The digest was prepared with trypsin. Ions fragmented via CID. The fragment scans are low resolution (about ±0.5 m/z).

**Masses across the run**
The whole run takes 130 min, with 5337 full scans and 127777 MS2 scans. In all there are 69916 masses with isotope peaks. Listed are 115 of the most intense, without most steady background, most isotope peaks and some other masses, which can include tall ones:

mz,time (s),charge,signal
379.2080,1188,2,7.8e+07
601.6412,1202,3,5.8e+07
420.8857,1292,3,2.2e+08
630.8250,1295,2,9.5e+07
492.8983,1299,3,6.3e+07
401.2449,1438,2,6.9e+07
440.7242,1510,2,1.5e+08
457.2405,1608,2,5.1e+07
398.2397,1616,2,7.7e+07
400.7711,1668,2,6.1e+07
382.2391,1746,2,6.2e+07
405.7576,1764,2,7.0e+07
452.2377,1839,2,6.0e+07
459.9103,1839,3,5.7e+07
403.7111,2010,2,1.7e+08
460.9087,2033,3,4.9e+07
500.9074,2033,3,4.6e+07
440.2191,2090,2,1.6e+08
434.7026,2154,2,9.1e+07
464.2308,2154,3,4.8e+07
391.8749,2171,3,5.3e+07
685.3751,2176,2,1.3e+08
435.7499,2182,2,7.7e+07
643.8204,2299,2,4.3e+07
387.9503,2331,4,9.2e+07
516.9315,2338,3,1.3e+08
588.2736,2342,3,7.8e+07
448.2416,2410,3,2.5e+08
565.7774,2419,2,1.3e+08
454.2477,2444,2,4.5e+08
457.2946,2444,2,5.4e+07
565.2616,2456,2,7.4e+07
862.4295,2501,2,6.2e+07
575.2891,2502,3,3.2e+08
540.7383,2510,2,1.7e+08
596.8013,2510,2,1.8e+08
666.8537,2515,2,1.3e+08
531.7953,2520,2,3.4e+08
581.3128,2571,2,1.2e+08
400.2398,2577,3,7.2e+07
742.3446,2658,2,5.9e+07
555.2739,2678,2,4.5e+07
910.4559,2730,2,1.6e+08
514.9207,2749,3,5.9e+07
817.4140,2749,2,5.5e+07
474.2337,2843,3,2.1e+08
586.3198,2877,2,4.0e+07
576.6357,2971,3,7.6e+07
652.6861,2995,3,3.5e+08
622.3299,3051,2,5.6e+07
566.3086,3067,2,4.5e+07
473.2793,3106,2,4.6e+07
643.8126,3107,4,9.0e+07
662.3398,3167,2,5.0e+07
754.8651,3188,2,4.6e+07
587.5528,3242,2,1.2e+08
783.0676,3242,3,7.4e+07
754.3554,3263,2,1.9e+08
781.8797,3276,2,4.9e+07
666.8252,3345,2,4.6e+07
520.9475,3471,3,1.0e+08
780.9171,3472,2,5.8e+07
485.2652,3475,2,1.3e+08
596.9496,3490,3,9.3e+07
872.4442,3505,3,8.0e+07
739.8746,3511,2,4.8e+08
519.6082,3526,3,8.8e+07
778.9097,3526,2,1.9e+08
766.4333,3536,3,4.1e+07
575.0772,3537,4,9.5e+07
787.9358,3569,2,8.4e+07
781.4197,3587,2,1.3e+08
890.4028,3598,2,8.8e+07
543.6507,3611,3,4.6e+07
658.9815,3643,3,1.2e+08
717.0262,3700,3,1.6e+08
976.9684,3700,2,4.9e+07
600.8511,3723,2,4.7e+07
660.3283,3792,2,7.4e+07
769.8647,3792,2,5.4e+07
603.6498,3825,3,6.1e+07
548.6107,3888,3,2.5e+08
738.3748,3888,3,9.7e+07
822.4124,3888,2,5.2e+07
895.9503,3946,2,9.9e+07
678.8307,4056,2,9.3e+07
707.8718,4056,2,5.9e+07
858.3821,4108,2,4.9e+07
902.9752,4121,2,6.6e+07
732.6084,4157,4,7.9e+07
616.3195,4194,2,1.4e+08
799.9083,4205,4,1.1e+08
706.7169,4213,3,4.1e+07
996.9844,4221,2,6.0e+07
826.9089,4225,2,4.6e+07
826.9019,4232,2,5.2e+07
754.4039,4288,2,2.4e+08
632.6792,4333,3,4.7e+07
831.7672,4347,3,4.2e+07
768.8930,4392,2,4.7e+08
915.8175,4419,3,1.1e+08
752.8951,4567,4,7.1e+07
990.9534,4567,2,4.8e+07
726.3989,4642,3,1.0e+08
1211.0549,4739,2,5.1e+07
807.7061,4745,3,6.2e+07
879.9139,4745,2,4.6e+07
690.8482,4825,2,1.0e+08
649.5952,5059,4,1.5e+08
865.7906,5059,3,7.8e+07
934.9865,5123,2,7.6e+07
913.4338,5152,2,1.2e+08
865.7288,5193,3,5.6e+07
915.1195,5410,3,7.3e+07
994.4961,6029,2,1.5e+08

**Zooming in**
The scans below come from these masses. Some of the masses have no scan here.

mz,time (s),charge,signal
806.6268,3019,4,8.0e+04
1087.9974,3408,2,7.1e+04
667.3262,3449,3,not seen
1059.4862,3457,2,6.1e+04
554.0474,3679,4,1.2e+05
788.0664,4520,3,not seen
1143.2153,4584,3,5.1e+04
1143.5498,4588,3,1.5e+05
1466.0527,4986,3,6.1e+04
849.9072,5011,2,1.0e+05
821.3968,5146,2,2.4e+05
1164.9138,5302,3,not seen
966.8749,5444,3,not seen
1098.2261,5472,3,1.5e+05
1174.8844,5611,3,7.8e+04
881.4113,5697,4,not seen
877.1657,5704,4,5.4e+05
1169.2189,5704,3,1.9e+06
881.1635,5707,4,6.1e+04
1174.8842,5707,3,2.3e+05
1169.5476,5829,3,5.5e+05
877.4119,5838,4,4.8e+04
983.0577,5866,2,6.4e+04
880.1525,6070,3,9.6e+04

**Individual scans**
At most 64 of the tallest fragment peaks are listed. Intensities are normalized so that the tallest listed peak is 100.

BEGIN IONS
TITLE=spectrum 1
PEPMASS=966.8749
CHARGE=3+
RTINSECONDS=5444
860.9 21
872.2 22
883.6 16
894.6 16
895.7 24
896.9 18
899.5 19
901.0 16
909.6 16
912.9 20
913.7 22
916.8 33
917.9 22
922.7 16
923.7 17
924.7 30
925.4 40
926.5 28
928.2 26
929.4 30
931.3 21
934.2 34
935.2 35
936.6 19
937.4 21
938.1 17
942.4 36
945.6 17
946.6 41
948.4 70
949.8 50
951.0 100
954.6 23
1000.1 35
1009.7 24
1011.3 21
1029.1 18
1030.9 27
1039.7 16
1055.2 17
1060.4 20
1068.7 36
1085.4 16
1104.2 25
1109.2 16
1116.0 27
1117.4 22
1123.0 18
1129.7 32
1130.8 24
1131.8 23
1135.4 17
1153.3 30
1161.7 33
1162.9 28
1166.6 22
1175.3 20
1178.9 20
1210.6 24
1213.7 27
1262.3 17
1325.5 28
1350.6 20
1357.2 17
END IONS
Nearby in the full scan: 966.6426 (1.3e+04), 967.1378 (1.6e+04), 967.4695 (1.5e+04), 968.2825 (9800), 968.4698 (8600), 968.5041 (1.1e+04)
Sequences that fit: no confident match

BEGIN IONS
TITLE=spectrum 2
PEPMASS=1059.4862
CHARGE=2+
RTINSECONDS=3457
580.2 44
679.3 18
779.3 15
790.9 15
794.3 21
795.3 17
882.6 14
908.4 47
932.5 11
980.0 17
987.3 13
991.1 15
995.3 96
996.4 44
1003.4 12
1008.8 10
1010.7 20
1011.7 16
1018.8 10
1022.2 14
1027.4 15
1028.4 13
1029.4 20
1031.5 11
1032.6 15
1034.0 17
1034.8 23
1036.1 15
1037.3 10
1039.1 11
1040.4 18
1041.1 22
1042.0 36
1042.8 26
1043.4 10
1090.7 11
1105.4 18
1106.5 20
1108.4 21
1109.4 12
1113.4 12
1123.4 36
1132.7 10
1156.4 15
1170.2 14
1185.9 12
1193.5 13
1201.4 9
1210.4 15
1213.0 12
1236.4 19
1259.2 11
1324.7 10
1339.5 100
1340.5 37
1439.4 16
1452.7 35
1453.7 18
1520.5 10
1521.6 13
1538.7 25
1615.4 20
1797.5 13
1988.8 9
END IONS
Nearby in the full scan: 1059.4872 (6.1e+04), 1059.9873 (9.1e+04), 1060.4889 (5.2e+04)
Sequences that fit:
  AADSGTYICQLSNDVGTTSSK (prob. 0.99)
Fragment matches: 580.2 y6 | 679.3 y7 | 779.3 b8 | 794.3 y8 | 908.4 y9 | 995.3 y10 | 996.4 y10 13C | 1105.4 b11-H2O | 1106.5 b11-NH3 | 1108.4 y11 | 1109.4 y11 13C | 1123.4 b11 | 1193.5 b12-NH3 | 1210.4 b12 | 1236.4 y12 | 1339.5 y13 | 1340.5 y13 13C | 1439.4 b14 | 1452.7 y14 | 1453.7 y14 13C | 1521.6 b15-NH3 | 1538.7 b15

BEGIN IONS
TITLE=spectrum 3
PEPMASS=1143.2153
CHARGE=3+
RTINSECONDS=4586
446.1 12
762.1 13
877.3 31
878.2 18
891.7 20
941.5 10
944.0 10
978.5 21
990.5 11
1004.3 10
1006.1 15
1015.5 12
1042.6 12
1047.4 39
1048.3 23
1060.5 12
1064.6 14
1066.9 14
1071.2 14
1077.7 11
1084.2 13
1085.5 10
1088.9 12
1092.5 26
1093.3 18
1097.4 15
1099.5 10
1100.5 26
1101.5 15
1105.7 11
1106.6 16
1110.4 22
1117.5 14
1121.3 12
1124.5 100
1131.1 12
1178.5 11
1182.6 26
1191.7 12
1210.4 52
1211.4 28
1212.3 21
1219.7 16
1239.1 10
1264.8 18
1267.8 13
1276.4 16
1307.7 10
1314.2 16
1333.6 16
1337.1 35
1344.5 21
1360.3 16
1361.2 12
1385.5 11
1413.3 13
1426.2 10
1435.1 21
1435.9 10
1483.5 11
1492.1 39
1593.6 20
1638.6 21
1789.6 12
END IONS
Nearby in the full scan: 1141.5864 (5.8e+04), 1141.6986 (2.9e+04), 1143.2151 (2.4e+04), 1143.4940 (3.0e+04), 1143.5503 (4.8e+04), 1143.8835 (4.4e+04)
Sequences that fit:
  LQEESDLELAKETFGVNNTVYGIDAMNPSSR (prob. 0.90)
Fragment matches: 446.1 y4 | 762.1 y7 | 877.3 y8 | 878.2 y8 13C | 990.5 y9 | 1047.4 y10 | 1048.3 y10 13C | 1060.5 b19^2 | 1100.5 b20-H2O^2 or a10 | 1105.7 y30^3 | 1110.4 b10-H2O | 1210.4 y11 | 1211.4 y11 13C | 1219.7 b22^2 | 1276.4 b23^2 | 1333.6 b24^2 | 1360.3 b25-H2O^2 | 1385.5 b12 | 1435.1 b26^2 | 1492.1 b27^2 | 1593.6 y29^2 | 1638.6 y15

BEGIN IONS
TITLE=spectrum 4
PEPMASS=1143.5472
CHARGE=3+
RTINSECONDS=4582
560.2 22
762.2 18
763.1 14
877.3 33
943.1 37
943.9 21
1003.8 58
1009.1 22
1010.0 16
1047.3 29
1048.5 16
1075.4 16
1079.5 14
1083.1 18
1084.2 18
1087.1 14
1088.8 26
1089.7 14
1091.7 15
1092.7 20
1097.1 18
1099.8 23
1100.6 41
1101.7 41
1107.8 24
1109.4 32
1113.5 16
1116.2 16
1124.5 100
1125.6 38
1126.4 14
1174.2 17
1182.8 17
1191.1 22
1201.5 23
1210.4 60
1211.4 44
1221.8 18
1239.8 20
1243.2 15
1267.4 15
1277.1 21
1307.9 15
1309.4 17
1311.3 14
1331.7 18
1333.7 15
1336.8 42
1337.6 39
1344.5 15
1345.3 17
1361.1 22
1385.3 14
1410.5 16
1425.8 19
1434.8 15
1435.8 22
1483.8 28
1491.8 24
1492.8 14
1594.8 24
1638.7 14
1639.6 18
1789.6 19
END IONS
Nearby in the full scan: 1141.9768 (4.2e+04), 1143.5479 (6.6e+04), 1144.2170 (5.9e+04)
Sequences that fit:
  LQEESDLELAKETFGVNNTVYGIDAMNPSSR isolated at M+1 (prob. 0.85)
Fragment matches: 560.2 y5 | 762.2 y7 | 877.3 y8 | 1047.3 y10 | 1100.6 b20-H2O^2 | 1109.4 b20^2 | 1191.1 b21^2 | 1210.4 y11 | 1211.4 y11 13C | 1309.4 y12 | 1333.7 b24^2 | 1410.5 y13 | 1425.8 b26-H2O^2 | 1434.8 b26^2 | 1491.8 b27^2 | 1638.7 y15 | 1639.6 y15 13C | 1789.6 b16

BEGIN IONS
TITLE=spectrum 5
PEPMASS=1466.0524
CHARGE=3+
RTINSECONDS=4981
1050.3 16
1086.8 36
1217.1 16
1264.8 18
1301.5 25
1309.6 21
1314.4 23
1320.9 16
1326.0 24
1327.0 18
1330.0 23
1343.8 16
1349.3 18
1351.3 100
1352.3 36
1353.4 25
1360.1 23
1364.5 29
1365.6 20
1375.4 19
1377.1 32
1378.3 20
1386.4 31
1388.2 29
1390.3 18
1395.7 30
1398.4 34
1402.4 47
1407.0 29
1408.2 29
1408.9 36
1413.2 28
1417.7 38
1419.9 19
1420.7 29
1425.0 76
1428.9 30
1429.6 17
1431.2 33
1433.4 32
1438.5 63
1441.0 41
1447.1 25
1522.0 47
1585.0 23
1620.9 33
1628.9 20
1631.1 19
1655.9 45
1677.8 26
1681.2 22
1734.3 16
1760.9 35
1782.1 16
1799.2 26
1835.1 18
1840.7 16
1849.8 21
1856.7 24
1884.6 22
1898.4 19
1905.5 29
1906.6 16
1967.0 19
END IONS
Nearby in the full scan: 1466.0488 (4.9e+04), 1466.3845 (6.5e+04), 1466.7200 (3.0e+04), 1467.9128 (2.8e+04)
Sequences that fit: no peptide assigned

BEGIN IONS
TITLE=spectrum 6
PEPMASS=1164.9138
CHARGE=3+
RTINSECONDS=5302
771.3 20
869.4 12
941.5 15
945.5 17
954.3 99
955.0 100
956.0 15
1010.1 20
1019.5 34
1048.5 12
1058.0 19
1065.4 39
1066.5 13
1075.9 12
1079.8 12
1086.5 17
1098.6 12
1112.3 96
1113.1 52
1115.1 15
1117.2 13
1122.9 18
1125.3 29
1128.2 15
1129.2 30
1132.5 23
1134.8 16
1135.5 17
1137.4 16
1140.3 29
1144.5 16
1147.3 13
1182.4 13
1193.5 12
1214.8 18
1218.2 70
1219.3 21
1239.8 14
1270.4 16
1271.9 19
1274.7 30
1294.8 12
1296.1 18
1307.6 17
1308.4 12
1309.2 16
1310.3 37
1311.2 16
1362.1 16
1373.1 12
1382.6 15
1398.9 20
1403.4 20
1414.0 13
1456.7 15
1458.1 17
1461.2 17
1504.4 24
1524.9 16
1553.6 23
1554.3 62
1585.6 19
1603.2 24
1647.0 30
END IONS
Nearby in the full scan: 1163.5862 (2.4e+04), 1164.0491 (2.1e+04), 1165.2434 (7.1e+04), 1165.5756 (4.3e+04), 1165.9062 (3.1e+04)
Sequences that fit:
  VTSVGEDWAILVWEPPKYDGGQPVTGYLMER (prob. 0.99)
Fragment matches: 869.4 y7 | 954.3 y17^2 or b17^2 | 1019.5 y18^2 | 1065.4 y9 | 1066.5 y9 13C | 1112.3 y19^2 | 1193.5 y10 | 1214.8 b22^2 | 1218.2 y21^2 | 1270.4 b12 | 1274.7 y22^2 | 1307.6 y12 | 1308.4 y12 13C | 1310.3 y23^2 | 1403.4 y24^2 | 1456.7 b13 | 1553.6 y27^2 | 1585.6 y14 or b14 | 1603.2 y28^2 | 1647.0 y29^2

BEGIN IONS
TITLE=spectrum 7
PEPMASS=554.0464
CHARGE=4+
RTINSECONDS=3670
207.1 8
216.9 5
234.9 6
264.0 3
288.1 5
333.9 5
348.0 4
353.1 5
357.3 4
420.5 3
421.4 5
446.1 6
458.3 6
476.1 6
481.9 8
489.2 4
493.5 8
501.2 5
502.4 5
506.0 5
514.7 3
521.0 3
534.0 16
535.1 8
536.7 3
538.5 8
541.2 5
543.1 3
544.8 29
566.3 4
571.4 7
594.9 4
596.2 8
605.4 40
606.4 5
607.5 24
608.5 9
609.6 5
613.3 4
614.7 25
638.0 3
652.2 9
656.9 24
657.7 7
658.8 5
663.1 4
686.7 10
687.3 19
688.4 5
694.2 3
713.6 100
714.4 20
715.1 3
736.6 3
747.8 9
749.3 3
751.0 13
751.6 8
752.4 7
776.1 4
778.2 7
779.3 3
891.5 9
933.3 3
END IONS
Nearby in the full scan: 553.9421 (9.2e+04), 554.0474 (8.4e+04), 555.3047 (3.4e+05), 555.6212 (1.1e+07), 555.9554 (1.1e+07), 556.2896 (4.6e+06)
Sequences that fit:
  ELQELVQYPVEHPDKFLK isolated at M+1 (prob. 0.90)
Fragment matches: 534.0 y13^3 | 605.4 y10^2 | 613.3 b5 | 687.3 y11^2 | 751.0 y12^2

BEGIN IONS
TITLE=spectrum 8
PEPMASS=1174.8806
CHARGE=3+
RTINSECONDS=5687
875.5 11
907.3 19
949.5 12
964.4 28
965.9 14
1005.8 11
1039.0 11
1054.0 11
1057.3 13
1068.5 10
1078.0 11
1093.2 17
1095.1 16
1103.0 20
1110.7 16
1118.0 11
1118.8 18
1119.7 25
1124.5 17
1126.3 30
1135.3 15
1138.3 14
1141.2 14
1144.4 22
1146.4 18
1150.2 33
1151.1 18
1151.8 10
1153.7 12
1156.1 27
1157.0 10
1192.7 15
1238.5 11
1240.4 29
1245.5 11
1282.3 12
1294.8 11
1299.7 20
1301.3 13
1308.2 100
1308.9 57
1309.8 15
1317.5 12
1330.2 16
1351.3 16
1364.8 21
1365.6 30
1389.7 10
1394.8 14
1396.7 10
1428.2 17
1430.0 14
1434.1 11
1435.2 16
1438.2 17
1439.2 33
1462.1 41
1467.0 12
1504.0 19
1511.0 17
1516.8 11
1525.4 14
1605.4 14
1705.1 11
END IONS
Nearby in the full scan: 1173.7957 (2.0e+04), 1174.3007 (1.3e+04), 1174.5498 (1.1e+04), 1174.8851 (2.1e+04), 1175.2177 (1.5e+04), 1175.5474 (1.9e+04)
Sequences that fit: not identified

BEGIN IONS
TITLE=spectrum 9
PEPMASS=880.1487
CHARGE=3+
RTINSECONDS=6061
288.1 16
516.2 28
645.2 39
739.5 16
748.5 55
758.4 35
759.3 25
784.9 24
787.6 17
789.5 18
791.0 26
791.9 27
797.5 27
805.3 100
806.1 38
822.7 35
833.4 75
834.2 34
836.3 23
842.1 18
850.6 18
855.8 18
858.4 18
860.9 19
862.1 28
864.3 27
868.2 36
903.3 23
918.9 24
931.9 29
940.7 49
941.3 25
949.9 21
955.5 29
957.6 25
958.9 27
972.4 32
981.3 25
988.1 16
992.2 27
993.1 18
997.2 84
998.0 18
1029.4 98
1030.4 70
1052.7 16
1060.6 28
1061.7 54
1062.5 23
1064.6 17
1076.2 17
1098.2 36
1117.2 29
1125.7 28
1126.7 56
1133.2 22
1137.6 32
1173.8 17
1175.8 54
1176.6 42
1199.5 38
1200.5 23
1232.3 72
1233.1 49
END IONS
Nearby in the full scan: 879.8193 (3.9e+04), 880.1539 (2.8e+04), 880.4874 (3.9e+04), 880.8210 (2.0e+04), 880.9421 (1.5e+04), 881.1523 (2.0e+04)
Sequences that fit:
  LQQHGIPVFIFSAGIGDVLEEVIR isolated at M+1 (prob. 0.85)
Fragment matches: 288.1 y2 | 516.2 y4 | 645.2 y5 | 739.5 b14-H2O^2 | 748.5 b14^2 | 758.4 y6 | 805.3 b15^2 | 833.4 b16^2 | 842.1 y23^3 | 940.7 b18^2 | 972.4 y8 | 981.3 y18^2 | 988.1 b19-H2O^2 | 997.2 b19^2 | 1029.4 y9 | 1030.4 y9 13C | 1061.7 b20^2 | 1175.8 b22^2 | 1199.5 y11 | 1200.5 y11 13C | 1232.3 b23^2

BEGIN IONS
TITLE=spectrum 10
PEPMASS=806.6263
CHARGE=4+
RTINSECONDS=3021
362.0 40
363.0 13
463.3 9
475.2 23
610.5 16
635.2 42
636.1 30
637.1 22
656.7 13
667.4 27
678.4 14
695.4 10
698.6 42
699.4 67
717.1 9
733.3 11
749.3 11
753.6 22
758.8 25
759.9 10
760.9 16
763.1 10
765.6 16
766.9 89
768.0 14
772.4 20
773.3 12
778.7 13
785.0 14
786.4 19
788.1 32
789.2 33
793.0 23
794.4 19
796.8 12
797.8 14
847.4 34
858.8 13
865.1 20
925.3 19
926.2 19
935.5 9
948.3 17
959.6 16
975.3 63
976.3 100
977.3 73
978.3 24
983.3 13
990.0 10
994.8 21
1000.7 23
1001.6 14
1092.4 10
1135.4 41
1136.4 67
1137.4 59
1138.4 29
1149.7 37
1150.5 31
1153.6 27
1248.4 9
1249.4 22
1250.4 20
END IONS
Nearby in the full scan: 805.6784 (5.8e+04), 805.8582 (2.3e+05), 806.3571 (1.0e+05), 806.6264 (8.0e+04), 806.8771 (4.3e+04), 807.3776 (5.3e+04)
Sequences that fit:
  QKEEAPLEPSC(+57.02)SPGADHAAGEITSEIQNEK isolated at M+1 (prob. 0.80)
Fragment matches: 463.3 b8^2 | 635.2 b11^2 | 695.4 y13^2 | 766.9 y22^3 | 847.4 y7 | 1149.7 y22^2

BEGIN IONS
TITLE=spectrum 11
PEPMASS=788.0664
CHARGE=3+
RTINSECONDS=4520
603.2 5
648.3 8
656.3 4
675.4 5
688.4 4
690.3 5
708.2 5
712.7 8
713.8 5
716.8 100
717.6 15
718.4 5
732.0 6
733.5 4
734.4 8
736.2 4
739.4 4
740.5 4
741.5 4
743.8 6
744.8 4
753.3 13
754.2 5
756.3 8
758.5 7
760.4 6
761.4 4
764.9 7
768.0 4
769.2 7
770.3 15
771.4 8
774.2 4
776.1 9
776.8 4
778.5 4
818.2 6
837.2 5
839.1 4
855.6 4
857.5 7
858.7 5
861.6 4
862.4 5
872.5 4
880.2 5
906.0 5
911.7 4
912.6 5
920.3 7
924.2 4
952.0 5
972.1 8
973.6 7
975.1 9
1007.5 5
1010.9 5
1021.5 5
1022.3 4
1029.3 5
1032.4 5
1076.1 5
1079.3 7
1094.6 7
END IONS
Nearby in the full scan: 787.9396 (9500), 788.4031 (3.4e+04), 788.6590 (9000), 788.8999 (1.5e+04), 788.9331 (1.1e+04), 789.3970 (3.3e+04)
Sequences that fit:
  ASALACLKVPEANSSWMDTVIR (prob. 0.90)
Fragment matches: 603.2 y5 | 734.4 y6 | 753.3 y13^2 | 758.5 b8 | 857.5 b9 | 975.1 y17^2 | 1007.5 y8

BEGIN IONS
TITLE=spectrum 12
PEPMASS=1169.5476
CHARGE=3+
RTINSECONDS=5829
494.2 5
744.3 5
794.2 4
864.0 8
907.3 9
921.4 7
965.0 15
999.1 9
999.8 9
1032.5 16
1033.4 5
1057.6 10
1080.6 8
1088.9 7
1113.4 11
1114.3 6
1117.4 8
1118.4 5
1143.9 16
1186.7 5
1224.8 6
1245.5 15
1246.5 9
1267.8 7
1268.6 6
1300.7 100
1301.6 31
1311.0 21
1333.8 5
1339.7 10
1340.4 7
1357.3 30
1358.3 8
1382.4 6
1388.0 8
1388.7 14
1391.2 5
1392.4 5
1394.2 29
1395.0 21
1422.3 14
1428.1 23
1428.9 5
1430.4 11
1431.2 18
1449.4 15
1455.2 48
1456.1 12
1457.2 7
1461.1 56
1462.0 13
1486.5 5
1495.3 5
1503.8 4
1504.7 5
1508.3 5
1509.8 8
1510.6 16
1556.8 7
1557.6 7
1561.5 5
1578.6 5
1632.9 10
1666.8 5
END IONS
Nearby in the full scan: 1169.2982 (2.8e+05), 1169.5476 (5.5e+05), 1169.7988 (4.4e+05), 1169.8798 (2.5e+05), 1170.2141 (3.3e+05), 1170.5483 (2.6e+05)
Sequences that fit:
  IEFEQFLPMMQAISN(+0.98)NKDQGGYEDFVEGLR (prob. 0.45)
  IEFEQFLPMMQAISNNKDQ(+0.98)GGYEDFVEGLR (prob. 0.20)
  IEFEQFLPMMQAISNN(+0.98)KDQGGYEDFVEGLR (prob. 0.20)
Too few site-determining ions to place the modification firmly.
Fragment matches (first sequence): 794.2 b6 | 864.0 y15^2 | 907.3 b7 | 921.4 y16^2 | 965.0 y17^2 | 1186.7 y21^2 | 1300.7 y23^2 | 1357.3 y24^2 | 1394.2 b24^2 | 1508.3 b26-H2O^2 | 1632.9 y28^2 | 1666.8 b29^2

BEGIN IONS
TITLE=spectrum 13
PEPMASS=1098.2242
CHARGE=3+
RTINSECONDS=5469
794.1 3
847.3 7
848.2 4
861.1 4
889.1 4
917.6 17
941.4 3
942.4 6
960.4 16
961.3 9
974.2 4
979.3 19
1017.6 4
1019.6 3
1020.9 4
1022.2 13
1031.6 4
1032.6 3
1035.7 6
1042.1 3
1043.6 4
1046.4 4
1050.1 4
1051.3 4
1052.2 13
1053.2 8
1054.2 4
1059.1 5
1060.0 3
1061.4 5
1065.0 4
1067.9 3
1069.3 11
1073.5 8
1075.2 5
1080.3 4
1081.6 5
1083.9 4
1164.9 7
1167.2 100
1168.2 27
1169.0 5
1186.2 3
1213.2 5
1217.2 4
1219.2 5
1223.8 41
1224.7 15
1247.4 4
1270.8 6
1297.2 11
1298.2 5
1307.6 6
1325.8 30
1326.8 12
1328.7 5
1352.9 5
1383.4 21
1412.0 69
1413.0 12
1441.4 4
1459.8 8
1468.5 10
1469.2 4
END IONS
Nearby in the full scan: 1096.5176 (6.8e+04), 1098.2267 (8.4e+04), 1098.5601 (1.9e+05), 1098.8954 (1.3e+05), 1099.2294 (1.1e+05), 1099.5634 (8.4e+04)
Sequences that fit:
  DIEIGDGFLPVCSLGPGQVGHLNLGQDVSSLR (prob. 0.90)
Fragment matches: 847.3 b8 | 848.2 b8 13C | 889.1 y17^2 | 917.6 y18^2 | 942.4 b9-H2O | 960.4 b9 | 961.3 b9 13C | 979.3 y29^3 | 1017.6 y20^2 | 1069.3 y21^2 | 1167.2 y23^2 | 1223.8 y24^2 | 1297.2 y25^2 | 1325.8 y26^2 | 1383.4 y27^2 | 1412.0 y28^2 | 1459.8 b14 or b29^2 | 1468.5 y29^2

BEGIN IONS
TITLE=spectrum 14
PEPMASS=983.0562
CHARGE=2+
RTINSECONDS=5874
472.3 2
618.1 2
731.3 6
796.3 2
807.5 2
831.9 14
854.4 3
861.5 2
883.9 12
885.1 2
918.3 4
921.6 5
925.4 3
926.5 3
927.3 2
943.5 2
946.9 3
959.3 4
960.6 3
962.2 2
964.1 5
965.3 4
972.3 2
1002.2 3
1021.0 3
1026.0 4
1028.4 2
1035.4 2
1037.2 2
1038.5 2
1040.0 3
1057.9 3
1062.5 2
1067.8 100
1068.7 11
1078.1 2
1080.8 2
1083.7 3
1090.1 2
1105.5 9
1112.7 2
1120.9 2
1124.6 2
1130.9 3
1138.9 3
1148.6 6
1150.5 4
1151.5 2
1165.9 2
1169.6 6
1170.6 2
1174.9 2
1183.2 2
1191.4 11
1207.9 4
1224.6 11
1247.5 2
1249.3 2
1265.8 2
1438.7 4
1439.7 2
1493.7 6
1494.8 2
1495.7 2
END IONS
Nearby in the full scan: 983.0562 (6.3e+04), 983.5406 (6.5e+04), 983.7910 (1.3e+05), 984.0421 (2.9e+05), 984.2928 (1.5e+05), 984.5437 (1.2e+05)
Sequences that fit:
  IN(+0.98)QDPQVMLAPLISIALK (prob. 0.30)
  INQ(+0.98)DPQVMLAPLISIALK (prob. 0.20)
Too few site-determining ions to place the modification firmly.
Fragment matches (first sequence): 472.3 b4 | 796.3 b7 | 854.4 y8 | 925.4 y9 | 1038.5 y10 | 1169.6 y11 | 1170.6 y11 13C | 1191.4 b11-NH3

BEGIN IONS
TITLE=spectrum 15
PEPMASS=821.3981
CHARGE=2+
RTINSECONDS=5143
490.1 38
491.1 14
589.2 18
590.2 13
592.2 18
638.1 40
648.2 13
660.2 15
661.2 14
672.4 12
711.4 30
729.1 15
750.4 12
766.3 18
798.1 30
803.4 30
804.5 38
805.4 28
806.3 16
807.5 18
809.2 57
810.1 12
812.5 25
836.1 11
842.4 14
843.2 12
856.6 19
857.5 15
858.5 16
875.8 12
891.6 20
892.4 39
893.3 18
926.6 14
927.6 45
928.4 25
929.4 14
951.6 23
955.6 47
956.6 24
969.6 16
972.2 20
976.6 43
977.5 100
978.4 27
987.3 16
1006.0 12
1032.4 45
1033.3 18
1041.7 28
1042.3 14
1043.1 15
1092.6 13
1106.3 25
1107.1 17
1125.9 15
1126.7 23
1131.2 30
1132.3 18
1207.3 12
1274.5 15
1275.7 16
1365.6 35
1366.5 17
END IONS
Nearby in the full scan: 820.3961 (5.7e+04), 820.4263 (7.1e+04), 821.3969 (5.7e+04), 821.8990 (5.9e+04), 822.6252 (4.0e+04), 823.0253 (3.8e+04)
Sequences that fit:
  LYSFVCYYLDDLK (prob. 0.70)
Fragment matches: 490.1 y4 | 491.1 y4 13C | 592.2 b5-H2O | 766.3 y6 | 812.5 precursor-H2O^2 | 1032.4 y8 | 1033.3 y8 13C | 1365.6 y11 | 1366.5 y11 13C

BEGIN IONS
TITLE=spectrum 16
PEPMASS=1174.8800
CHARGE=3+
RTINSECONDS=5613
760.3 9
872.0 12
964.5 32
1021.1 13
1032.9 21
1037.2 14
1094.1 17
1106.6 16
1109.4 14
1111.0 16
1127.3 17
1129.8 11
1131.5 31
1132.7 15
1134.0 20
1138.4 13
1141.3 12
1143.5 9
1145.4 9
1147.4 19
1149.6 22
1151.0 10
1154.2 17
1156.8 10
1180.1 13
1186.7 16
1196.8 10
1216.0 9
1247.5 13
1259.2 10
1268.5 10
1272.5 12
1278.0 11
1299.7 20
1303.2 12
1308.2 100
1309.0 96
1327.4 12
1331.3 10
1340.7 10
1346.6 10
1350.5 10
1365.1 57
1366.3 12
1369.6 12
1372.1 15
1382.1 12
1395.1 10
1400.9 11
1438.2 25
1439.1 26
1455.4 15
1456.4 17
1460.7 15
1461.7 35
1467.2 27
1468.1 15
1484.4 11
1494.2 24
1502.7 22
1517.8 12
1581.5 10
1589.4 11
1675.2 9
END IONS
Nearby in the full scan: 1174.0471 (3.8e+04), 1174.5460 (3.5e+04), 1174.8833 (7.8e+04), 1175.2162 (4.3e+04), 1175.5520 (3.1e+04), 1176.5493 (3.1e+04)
Sequences that fit:
  IEFEQFLPM(+15.99)MQAISNNKDQGGYEDFVEGLR isolated at M+1 (prob. 0.20)
  IEFEQFLPM(+15.99)MQ(+0.98)AISNNKDQGGYEDFVEGLR (prob. 0.15)
  IEFEQ(+0.98)FLPM(+15.99)MQAISNNKDQGGYEDFVEGLR (prob. 0.15)
  IEFEQ(+0.98)FLPMM(+15.99)QAISNNKDQGGYEDFVEGLR (prob. 0.10)
Fragment matches (first sequence): 964.5 y8 | 1021.1 y18^2 | 1094.1 y28^3 | 1141.3 b19^2 | 1308.2 y23^2 | 1365.1 y24^2 | 1369.6 y12 | 1438.2 y25^2 | 1589.4 b27^2

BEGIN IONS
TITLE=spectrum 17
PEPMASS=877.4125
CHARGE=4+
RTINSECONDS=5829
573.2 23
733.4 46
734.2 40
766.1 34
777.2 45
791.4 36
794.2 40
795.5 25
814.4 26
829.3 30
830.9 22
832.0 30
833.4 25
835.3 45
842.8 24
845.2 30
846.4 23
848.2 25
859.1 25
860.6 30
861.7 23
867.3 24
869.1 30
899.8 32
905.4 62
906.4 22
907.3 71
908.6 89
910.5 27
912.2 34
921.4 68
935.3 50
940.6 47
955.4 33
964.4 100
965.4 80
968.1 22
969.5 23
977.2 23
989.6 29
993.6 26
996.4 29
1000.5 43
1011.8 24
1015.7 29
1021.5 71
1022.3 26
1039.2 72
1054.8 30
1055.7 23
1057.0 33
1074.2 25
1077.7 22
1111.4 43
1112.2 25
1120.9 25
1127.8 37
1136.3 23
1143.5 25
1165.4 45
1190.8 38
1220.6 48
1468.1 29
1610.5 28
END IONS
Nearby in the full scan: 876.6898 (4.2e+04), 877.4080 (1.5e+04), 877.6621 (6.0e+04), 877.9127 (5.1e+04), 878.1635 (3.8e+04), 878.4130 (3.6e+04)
Sequences that fit:
  IEFEQFLPMMQAISNN(+0.98)KDQGGYEDFVEGLR (prob. 0.35)
  IEFEQFLPMMQAISN(+0.98)NKDQGGYEDFVEGLR (prob. 0.35)
  IEFEQFLPMMQAISNNKDQ(+0.98)GGYEDFVEGLR (prob. 0.25)
Too few site-determining ions to place the modification firmly.
Fragment matches (first sequence): 573.2 y5 | 777.2 b6-NH3 | 791.4 y21^3 | 794.2 b6 | 833.4 b14^2 | 835.3 y7 | 867.3 y23^3 | 905.4 y24^3 | 907.3 b7 | 921.4 y16^2 | 964.4 y8 | 1011.8 b17^2 | 1021.5 y18^2 | 1057.0 y19^2 | 1120.9 y20^2 | 1190.8 b21^2 | 1468.1 b25^2 | 1610.5 b28^2

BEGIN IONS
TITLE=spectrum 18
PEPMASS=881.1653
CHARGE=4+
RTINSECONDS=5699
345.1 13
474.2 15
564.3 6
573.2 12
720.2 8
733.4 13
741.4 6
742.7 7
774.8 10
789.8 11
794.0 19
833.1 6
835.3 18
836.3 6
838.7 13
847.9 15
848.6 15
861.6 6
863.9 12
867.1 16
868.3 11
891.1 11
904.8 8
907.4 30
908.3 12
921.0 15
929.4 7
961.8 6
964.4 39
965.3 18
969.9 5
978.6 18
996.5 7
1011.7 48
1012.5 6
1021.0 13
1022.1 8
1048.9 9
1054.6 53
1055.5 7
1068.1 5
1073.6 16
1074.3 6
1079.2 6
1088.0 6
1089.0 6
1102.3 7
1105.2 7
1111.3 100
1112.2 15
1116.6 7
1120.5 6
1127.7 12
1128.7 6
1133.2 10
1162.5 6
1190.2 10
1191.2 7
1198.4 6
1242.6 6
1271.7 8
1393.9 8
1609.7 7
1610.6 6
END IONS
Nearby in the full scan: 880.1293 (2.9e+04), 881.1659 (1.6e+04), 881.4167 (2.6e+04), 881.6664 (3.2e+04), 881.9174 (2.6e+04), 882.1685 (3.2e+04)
Sequences that fit:
  IEFEQFLPMM(+15.99)QAISNNKDQGGYEDFVEGLR (prob. 0.45)
  IEFEQFLPM(+15.99)MQAISNNKDQGGYEDFVEGLR (prob. 0.40)
Too few site-determining ions to place the modification firmly.
Fragment matches (first sequence): 345.1 y3 | 474.2 y4 | 564.3 y9^2 | 573.2 y5 | 720.2 y6 | 742.7 y13^2 | 835.3 y7 | 836.3 y7 13C | 863.9 y15^2 | 907.4 b7 | 908.3 b7 13C | 921.0 y16^2 | 964.4 y8 | 965.3 y8 13C | 1021.0 y18^2 | 1068.1 b18-H2O^2 | 1111.3 y20-H2O^2 | 1120.5 y20^2 | 1198.4 b21^2

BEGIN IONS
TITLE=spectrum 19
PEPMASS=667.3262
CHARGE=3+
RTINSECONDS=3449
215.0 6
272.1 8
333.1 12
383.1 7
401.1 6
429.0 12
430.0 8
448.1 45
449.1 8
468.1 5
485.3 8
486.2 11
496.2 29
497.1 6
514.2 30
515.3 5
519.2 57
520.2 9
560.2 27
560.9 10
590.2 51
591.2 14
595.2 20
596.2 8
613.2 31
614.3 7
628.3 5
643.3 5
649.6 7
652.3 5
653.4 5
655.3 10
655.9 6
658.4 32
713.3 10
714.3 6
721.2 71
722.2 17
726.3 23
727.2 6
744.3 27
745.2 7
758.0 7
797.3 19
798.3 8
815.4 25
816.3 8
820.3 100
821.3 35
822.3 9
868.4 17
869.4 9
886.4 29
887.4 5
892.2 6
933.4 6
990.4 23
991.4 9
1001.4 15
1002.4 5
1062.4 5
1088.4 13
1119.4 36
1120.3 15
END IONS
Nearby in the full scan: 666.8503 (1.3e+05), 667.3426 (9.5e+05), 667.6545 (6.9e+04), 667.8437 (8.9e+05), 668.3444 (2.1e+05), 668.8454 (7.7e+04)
Sequences that fit: no peptide assigned

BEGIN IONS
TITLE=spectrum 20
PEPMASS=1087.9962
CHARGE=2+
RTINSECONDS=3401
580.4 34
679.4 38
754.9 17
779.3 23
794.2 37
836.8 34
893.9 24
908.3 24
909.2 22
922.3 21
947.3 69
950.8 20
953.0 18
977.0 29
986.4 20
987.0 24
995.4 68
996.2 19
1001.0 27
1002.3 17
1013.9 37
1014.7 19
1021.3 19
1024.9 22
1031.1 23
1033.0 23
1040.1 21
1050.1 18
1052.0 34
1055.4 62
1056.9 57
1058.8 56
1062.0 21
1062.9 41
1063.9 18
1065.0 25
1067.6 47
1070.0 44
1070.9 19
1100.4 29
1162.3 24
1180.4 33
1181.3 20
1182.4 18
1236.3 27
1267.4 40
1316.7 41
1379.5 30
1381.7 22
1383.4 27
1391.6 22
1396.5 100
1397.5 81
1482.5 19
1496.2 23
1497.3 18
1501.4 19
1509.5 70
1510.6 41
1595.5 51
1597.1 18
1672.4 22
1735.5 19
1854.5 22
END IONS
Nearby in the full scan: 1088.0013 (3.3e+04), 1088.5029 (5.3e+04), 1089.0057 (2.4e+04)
Relative to scan 2, the neutral mass is about 57.02 Da heavier. Recurring here: scan 2's b8, y6, y7, y8, y9, y10 and y12. Moved by the same mass: scan 2's b11 to 1180.4, b12 to 1267.4, b15 to 1595.5, y13 to 1396.5, y14 to 1509.5.
Sequences that fit:
  AADSGTYIC(+57.02)QLSNDVGTTSSK (prob. 0.99)
Fragment matches: 580.4 y6 | 679.4 y7 | 779.3 b8 | 794.2 y8 | 836.8 y15^2 | 908.3 y9 | 995.4 y10 | 996.2 y10 13C | 1162.3 b11-H2O | 1180.4 b11 | 1181.3 b11 13C | 1236.3 y12 | 1267.4 b12 | 1381.7 b13 | 1396.5 y13 | 1397.5 y13 13C | 1509.5 y14 | 1510.6 y14 13C | 1595.5 b15 | 1672.4 y15 | 1735.5 b17-H2O | 1854.5 b18

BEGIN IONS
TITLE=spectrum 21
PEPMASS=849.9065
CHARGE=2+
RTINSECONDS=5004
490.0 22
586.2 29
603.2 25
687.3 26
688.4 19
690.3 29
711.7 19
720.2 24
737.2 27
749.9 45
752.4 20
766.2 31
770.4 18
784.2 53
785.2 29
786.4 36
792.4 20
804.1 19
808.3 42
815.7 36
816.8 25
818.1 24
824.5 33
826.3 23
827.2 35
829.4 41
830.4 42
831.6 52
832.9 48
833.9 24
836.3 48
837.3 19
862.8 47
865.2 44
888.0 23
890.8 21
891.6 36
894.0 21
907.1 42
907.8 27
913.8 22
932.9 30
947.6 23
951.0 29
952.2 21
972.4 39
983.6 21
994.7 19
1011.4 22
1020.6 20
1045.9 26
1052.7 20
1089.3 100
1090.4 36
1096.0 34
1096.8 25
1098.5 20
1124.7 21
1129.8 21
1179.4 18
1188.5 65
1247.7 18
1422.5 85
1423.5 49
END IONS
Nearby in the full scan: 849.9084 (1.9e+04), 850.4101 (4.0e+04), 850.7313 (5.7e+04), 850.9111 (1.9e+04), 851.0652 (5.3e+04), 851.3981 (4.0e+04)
Sequences that fit:
  LYSFVC(+57.02)YYLDDLK (prob. 0.99)
Fragment matches: 490.0 y4 | 603.2 y5 | 711.7 y11^2 | 766.2 y6 | 770.4 b6 | 1089.3 y8 | 1090.4 y8 13C | 1188.5 y9 | 1422.5 y11 | 1423.5 y11 13C

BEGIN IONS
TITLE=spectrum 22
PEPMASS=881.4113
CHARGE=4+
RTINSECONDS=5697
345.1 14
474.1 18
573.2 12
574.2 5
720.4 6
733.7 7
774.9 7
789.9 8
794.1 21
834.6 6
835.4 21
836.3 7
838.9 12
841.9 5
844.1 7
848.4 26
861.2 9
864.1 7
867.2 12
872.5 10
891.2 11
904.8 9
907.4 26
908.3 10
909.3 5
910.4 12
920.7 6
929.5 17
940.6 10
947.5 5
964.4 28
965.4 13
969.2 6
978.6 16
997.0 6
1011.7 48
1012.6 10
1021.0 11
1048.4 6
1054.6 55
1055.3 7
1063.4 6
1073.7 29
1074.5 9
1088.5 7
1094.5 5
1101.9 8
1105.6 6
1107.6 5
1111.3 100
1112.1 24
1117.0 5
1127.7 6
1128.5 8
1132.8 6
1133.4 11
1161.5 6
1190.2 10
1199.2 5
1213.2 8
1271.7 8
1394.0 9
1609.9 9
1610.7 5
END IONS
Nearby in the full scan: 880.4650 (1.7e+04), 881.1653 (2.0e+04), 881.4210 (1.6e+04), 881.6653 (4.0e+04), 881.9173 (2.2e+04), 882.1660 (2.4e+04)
Sequences that fit:
  IEFEQFLPM(+15.99)MQ(+0.98)AISNNKDQGGYEDFVEGLR (prob. 0.30)
  IEFEQFLPMM(+15.99)Q(+0.98)AISNNKDQGGYEDFVEGLR (prob. 0.25)
  IEFEQFLPM(+15.99)MQAISNNKDQGGYEDFVEGLR isolated at M+1 (prob. 0.10)
  IEFEQFLPM(+15.99)MQAISN(+0.98)NKDQGGYEDFVEGLR (prob. 0.10)
Fragment matches (first sequence): 345.1 y3 | 474.1 y4 | 573.2 y5 | 574.2 y5 13C | 720.4 y6 | 835.4 y7 | 836.3 y7 13C | 864.1 y15^2 | 907.4 b7 | 908.3 b7 13C | 910.4 y24^3 | 964.4 y8 | 965.4 y8 13C | 1021.0 y18^2 | 1133.4 b9-H2O

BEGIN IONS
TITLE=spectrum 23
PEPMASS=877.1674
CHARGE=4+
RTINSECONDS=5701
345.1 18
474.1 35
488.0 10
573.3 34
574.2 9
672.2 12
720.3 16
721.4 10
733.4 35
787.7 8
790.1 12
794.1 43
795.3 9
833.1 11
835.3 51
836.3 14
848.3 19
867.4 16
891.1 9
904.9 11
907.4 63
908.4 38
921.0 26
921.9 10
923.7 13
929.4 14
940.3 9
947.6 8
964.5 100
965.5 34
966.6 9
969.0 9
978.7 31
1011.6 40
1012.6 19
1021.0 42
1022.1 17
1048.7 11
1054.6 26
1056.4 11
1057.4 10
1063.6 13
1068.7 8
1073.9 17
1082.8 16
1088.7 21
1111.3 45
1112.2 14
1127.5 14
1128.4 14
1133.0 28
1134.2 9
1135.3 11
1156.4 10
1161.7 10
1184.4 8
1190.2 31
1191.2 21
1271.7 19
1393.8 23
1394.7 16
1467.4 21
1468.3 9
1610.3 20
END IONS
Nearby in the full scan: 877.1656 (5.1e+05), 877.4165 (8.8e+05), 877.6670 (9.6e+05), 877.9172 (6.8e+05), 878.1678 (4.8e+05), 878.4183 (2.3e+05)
Sequences that fit:
  IEFEQFLPMMQAISNNKDQGGYEDFVEGLR (prob. 0.99)
Fragment matches: 345.1 y3 | 474.1 y4 | 573.3 y5 | 574.2 y5 13C | 720.3 y6 | 733.4 b12^2 | 835.3 y7 | 836.3 y7 13C | 904.9 y24^3 | 907.4 b7 | 908.4 b7 13C | 921.0 y16^2 | 947.6 b16^2 | 964.5 y17^2 or y8 | 1011.6 b17^2 | 1021.0 y18^2 | 1056.4 y19^2 | 1088.7 y28^3 | 1127.5 y9 | 1133.0 b19^2 | 1135.3 b9 | 1161.7 b20^2 | 1184.4 y10 | 1190.2 b21^2 | 1271.7 b22^2 | 1393.8 b24^2 | 1467.4 b25^2

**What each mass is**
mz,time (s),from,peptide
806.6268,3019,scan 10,QKEEAPLEPSC(+57.02)SPGADHAAGEITSEIQNEK isolated at M+1 (uncertain)
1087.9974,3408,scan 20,AADSGTYIC(+57.02)QLSNDVGTTSSK
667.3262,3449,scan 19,unknown
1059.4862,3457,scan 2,AADSGTYICQLSNDVGTTSSK
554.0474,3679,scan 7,ELQELVQYPVEHPDKFLK isolated at M+1
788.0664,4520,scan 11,ASALACLKVPEANSSWMDTVIR
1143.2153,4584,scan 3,LQEESDLELAKETFGVNNTVYGIDAMNPSSR
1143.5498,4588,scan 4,LQEESDLELAKETFGVNNTVYGIDAMNPSSR isolated at M+1
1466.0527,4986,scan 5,unknown
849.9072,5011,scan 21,LYSFVC(+57.02)YYLDDLK
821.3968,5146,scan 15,LYSFVCYYLDDLK (uncertain)
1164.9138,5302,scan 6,VTSVGEDWAILVWEPPKYDGGQPVTGYLMER
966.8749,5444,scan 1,unknown
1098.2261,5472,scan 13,DIEIGDGFLPVCSLGPGQVGHLNLGQDVSSLR
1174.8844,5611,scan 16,IEFEQFLPM(+15.99)MQAISNNKDQGGYEDFVEGLR isolated at M+1 (only a guess)
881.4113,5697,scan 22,IEFEQFLPM(+15.99)MQ(+0.98)AISNNKDQGGYEDFVEGLR (only a guess)
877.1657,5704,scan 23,IEFEQFLPMMQAISNNKDQGGYEDFVEGLR
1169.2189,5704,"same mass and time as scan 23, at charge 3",IEFEQFLPMMQAISNNKDQGGYEDFVEGLR
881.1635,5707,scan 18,IEFEQFLPMM(+15.99)QAISNNKDQGGYEDFVEGLR (site uncertain)
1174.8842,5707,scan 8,unknown
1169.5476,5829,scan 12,IEFEQFLPMMQAISN(+0.98)NKDQGGYEDFVEGLR (site uncertain)
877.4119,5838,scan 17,IEFEQFLPMMQAISNN(+0.98)KDQGGYEDFVEGLR (site uncertain)
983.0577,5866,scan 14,IN(+0.98)QDPQVMLAPLISIALK (only a guess)
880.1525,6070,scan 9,LQQHGIPVFIFSAGIGDVLEEVIR isolated at M+1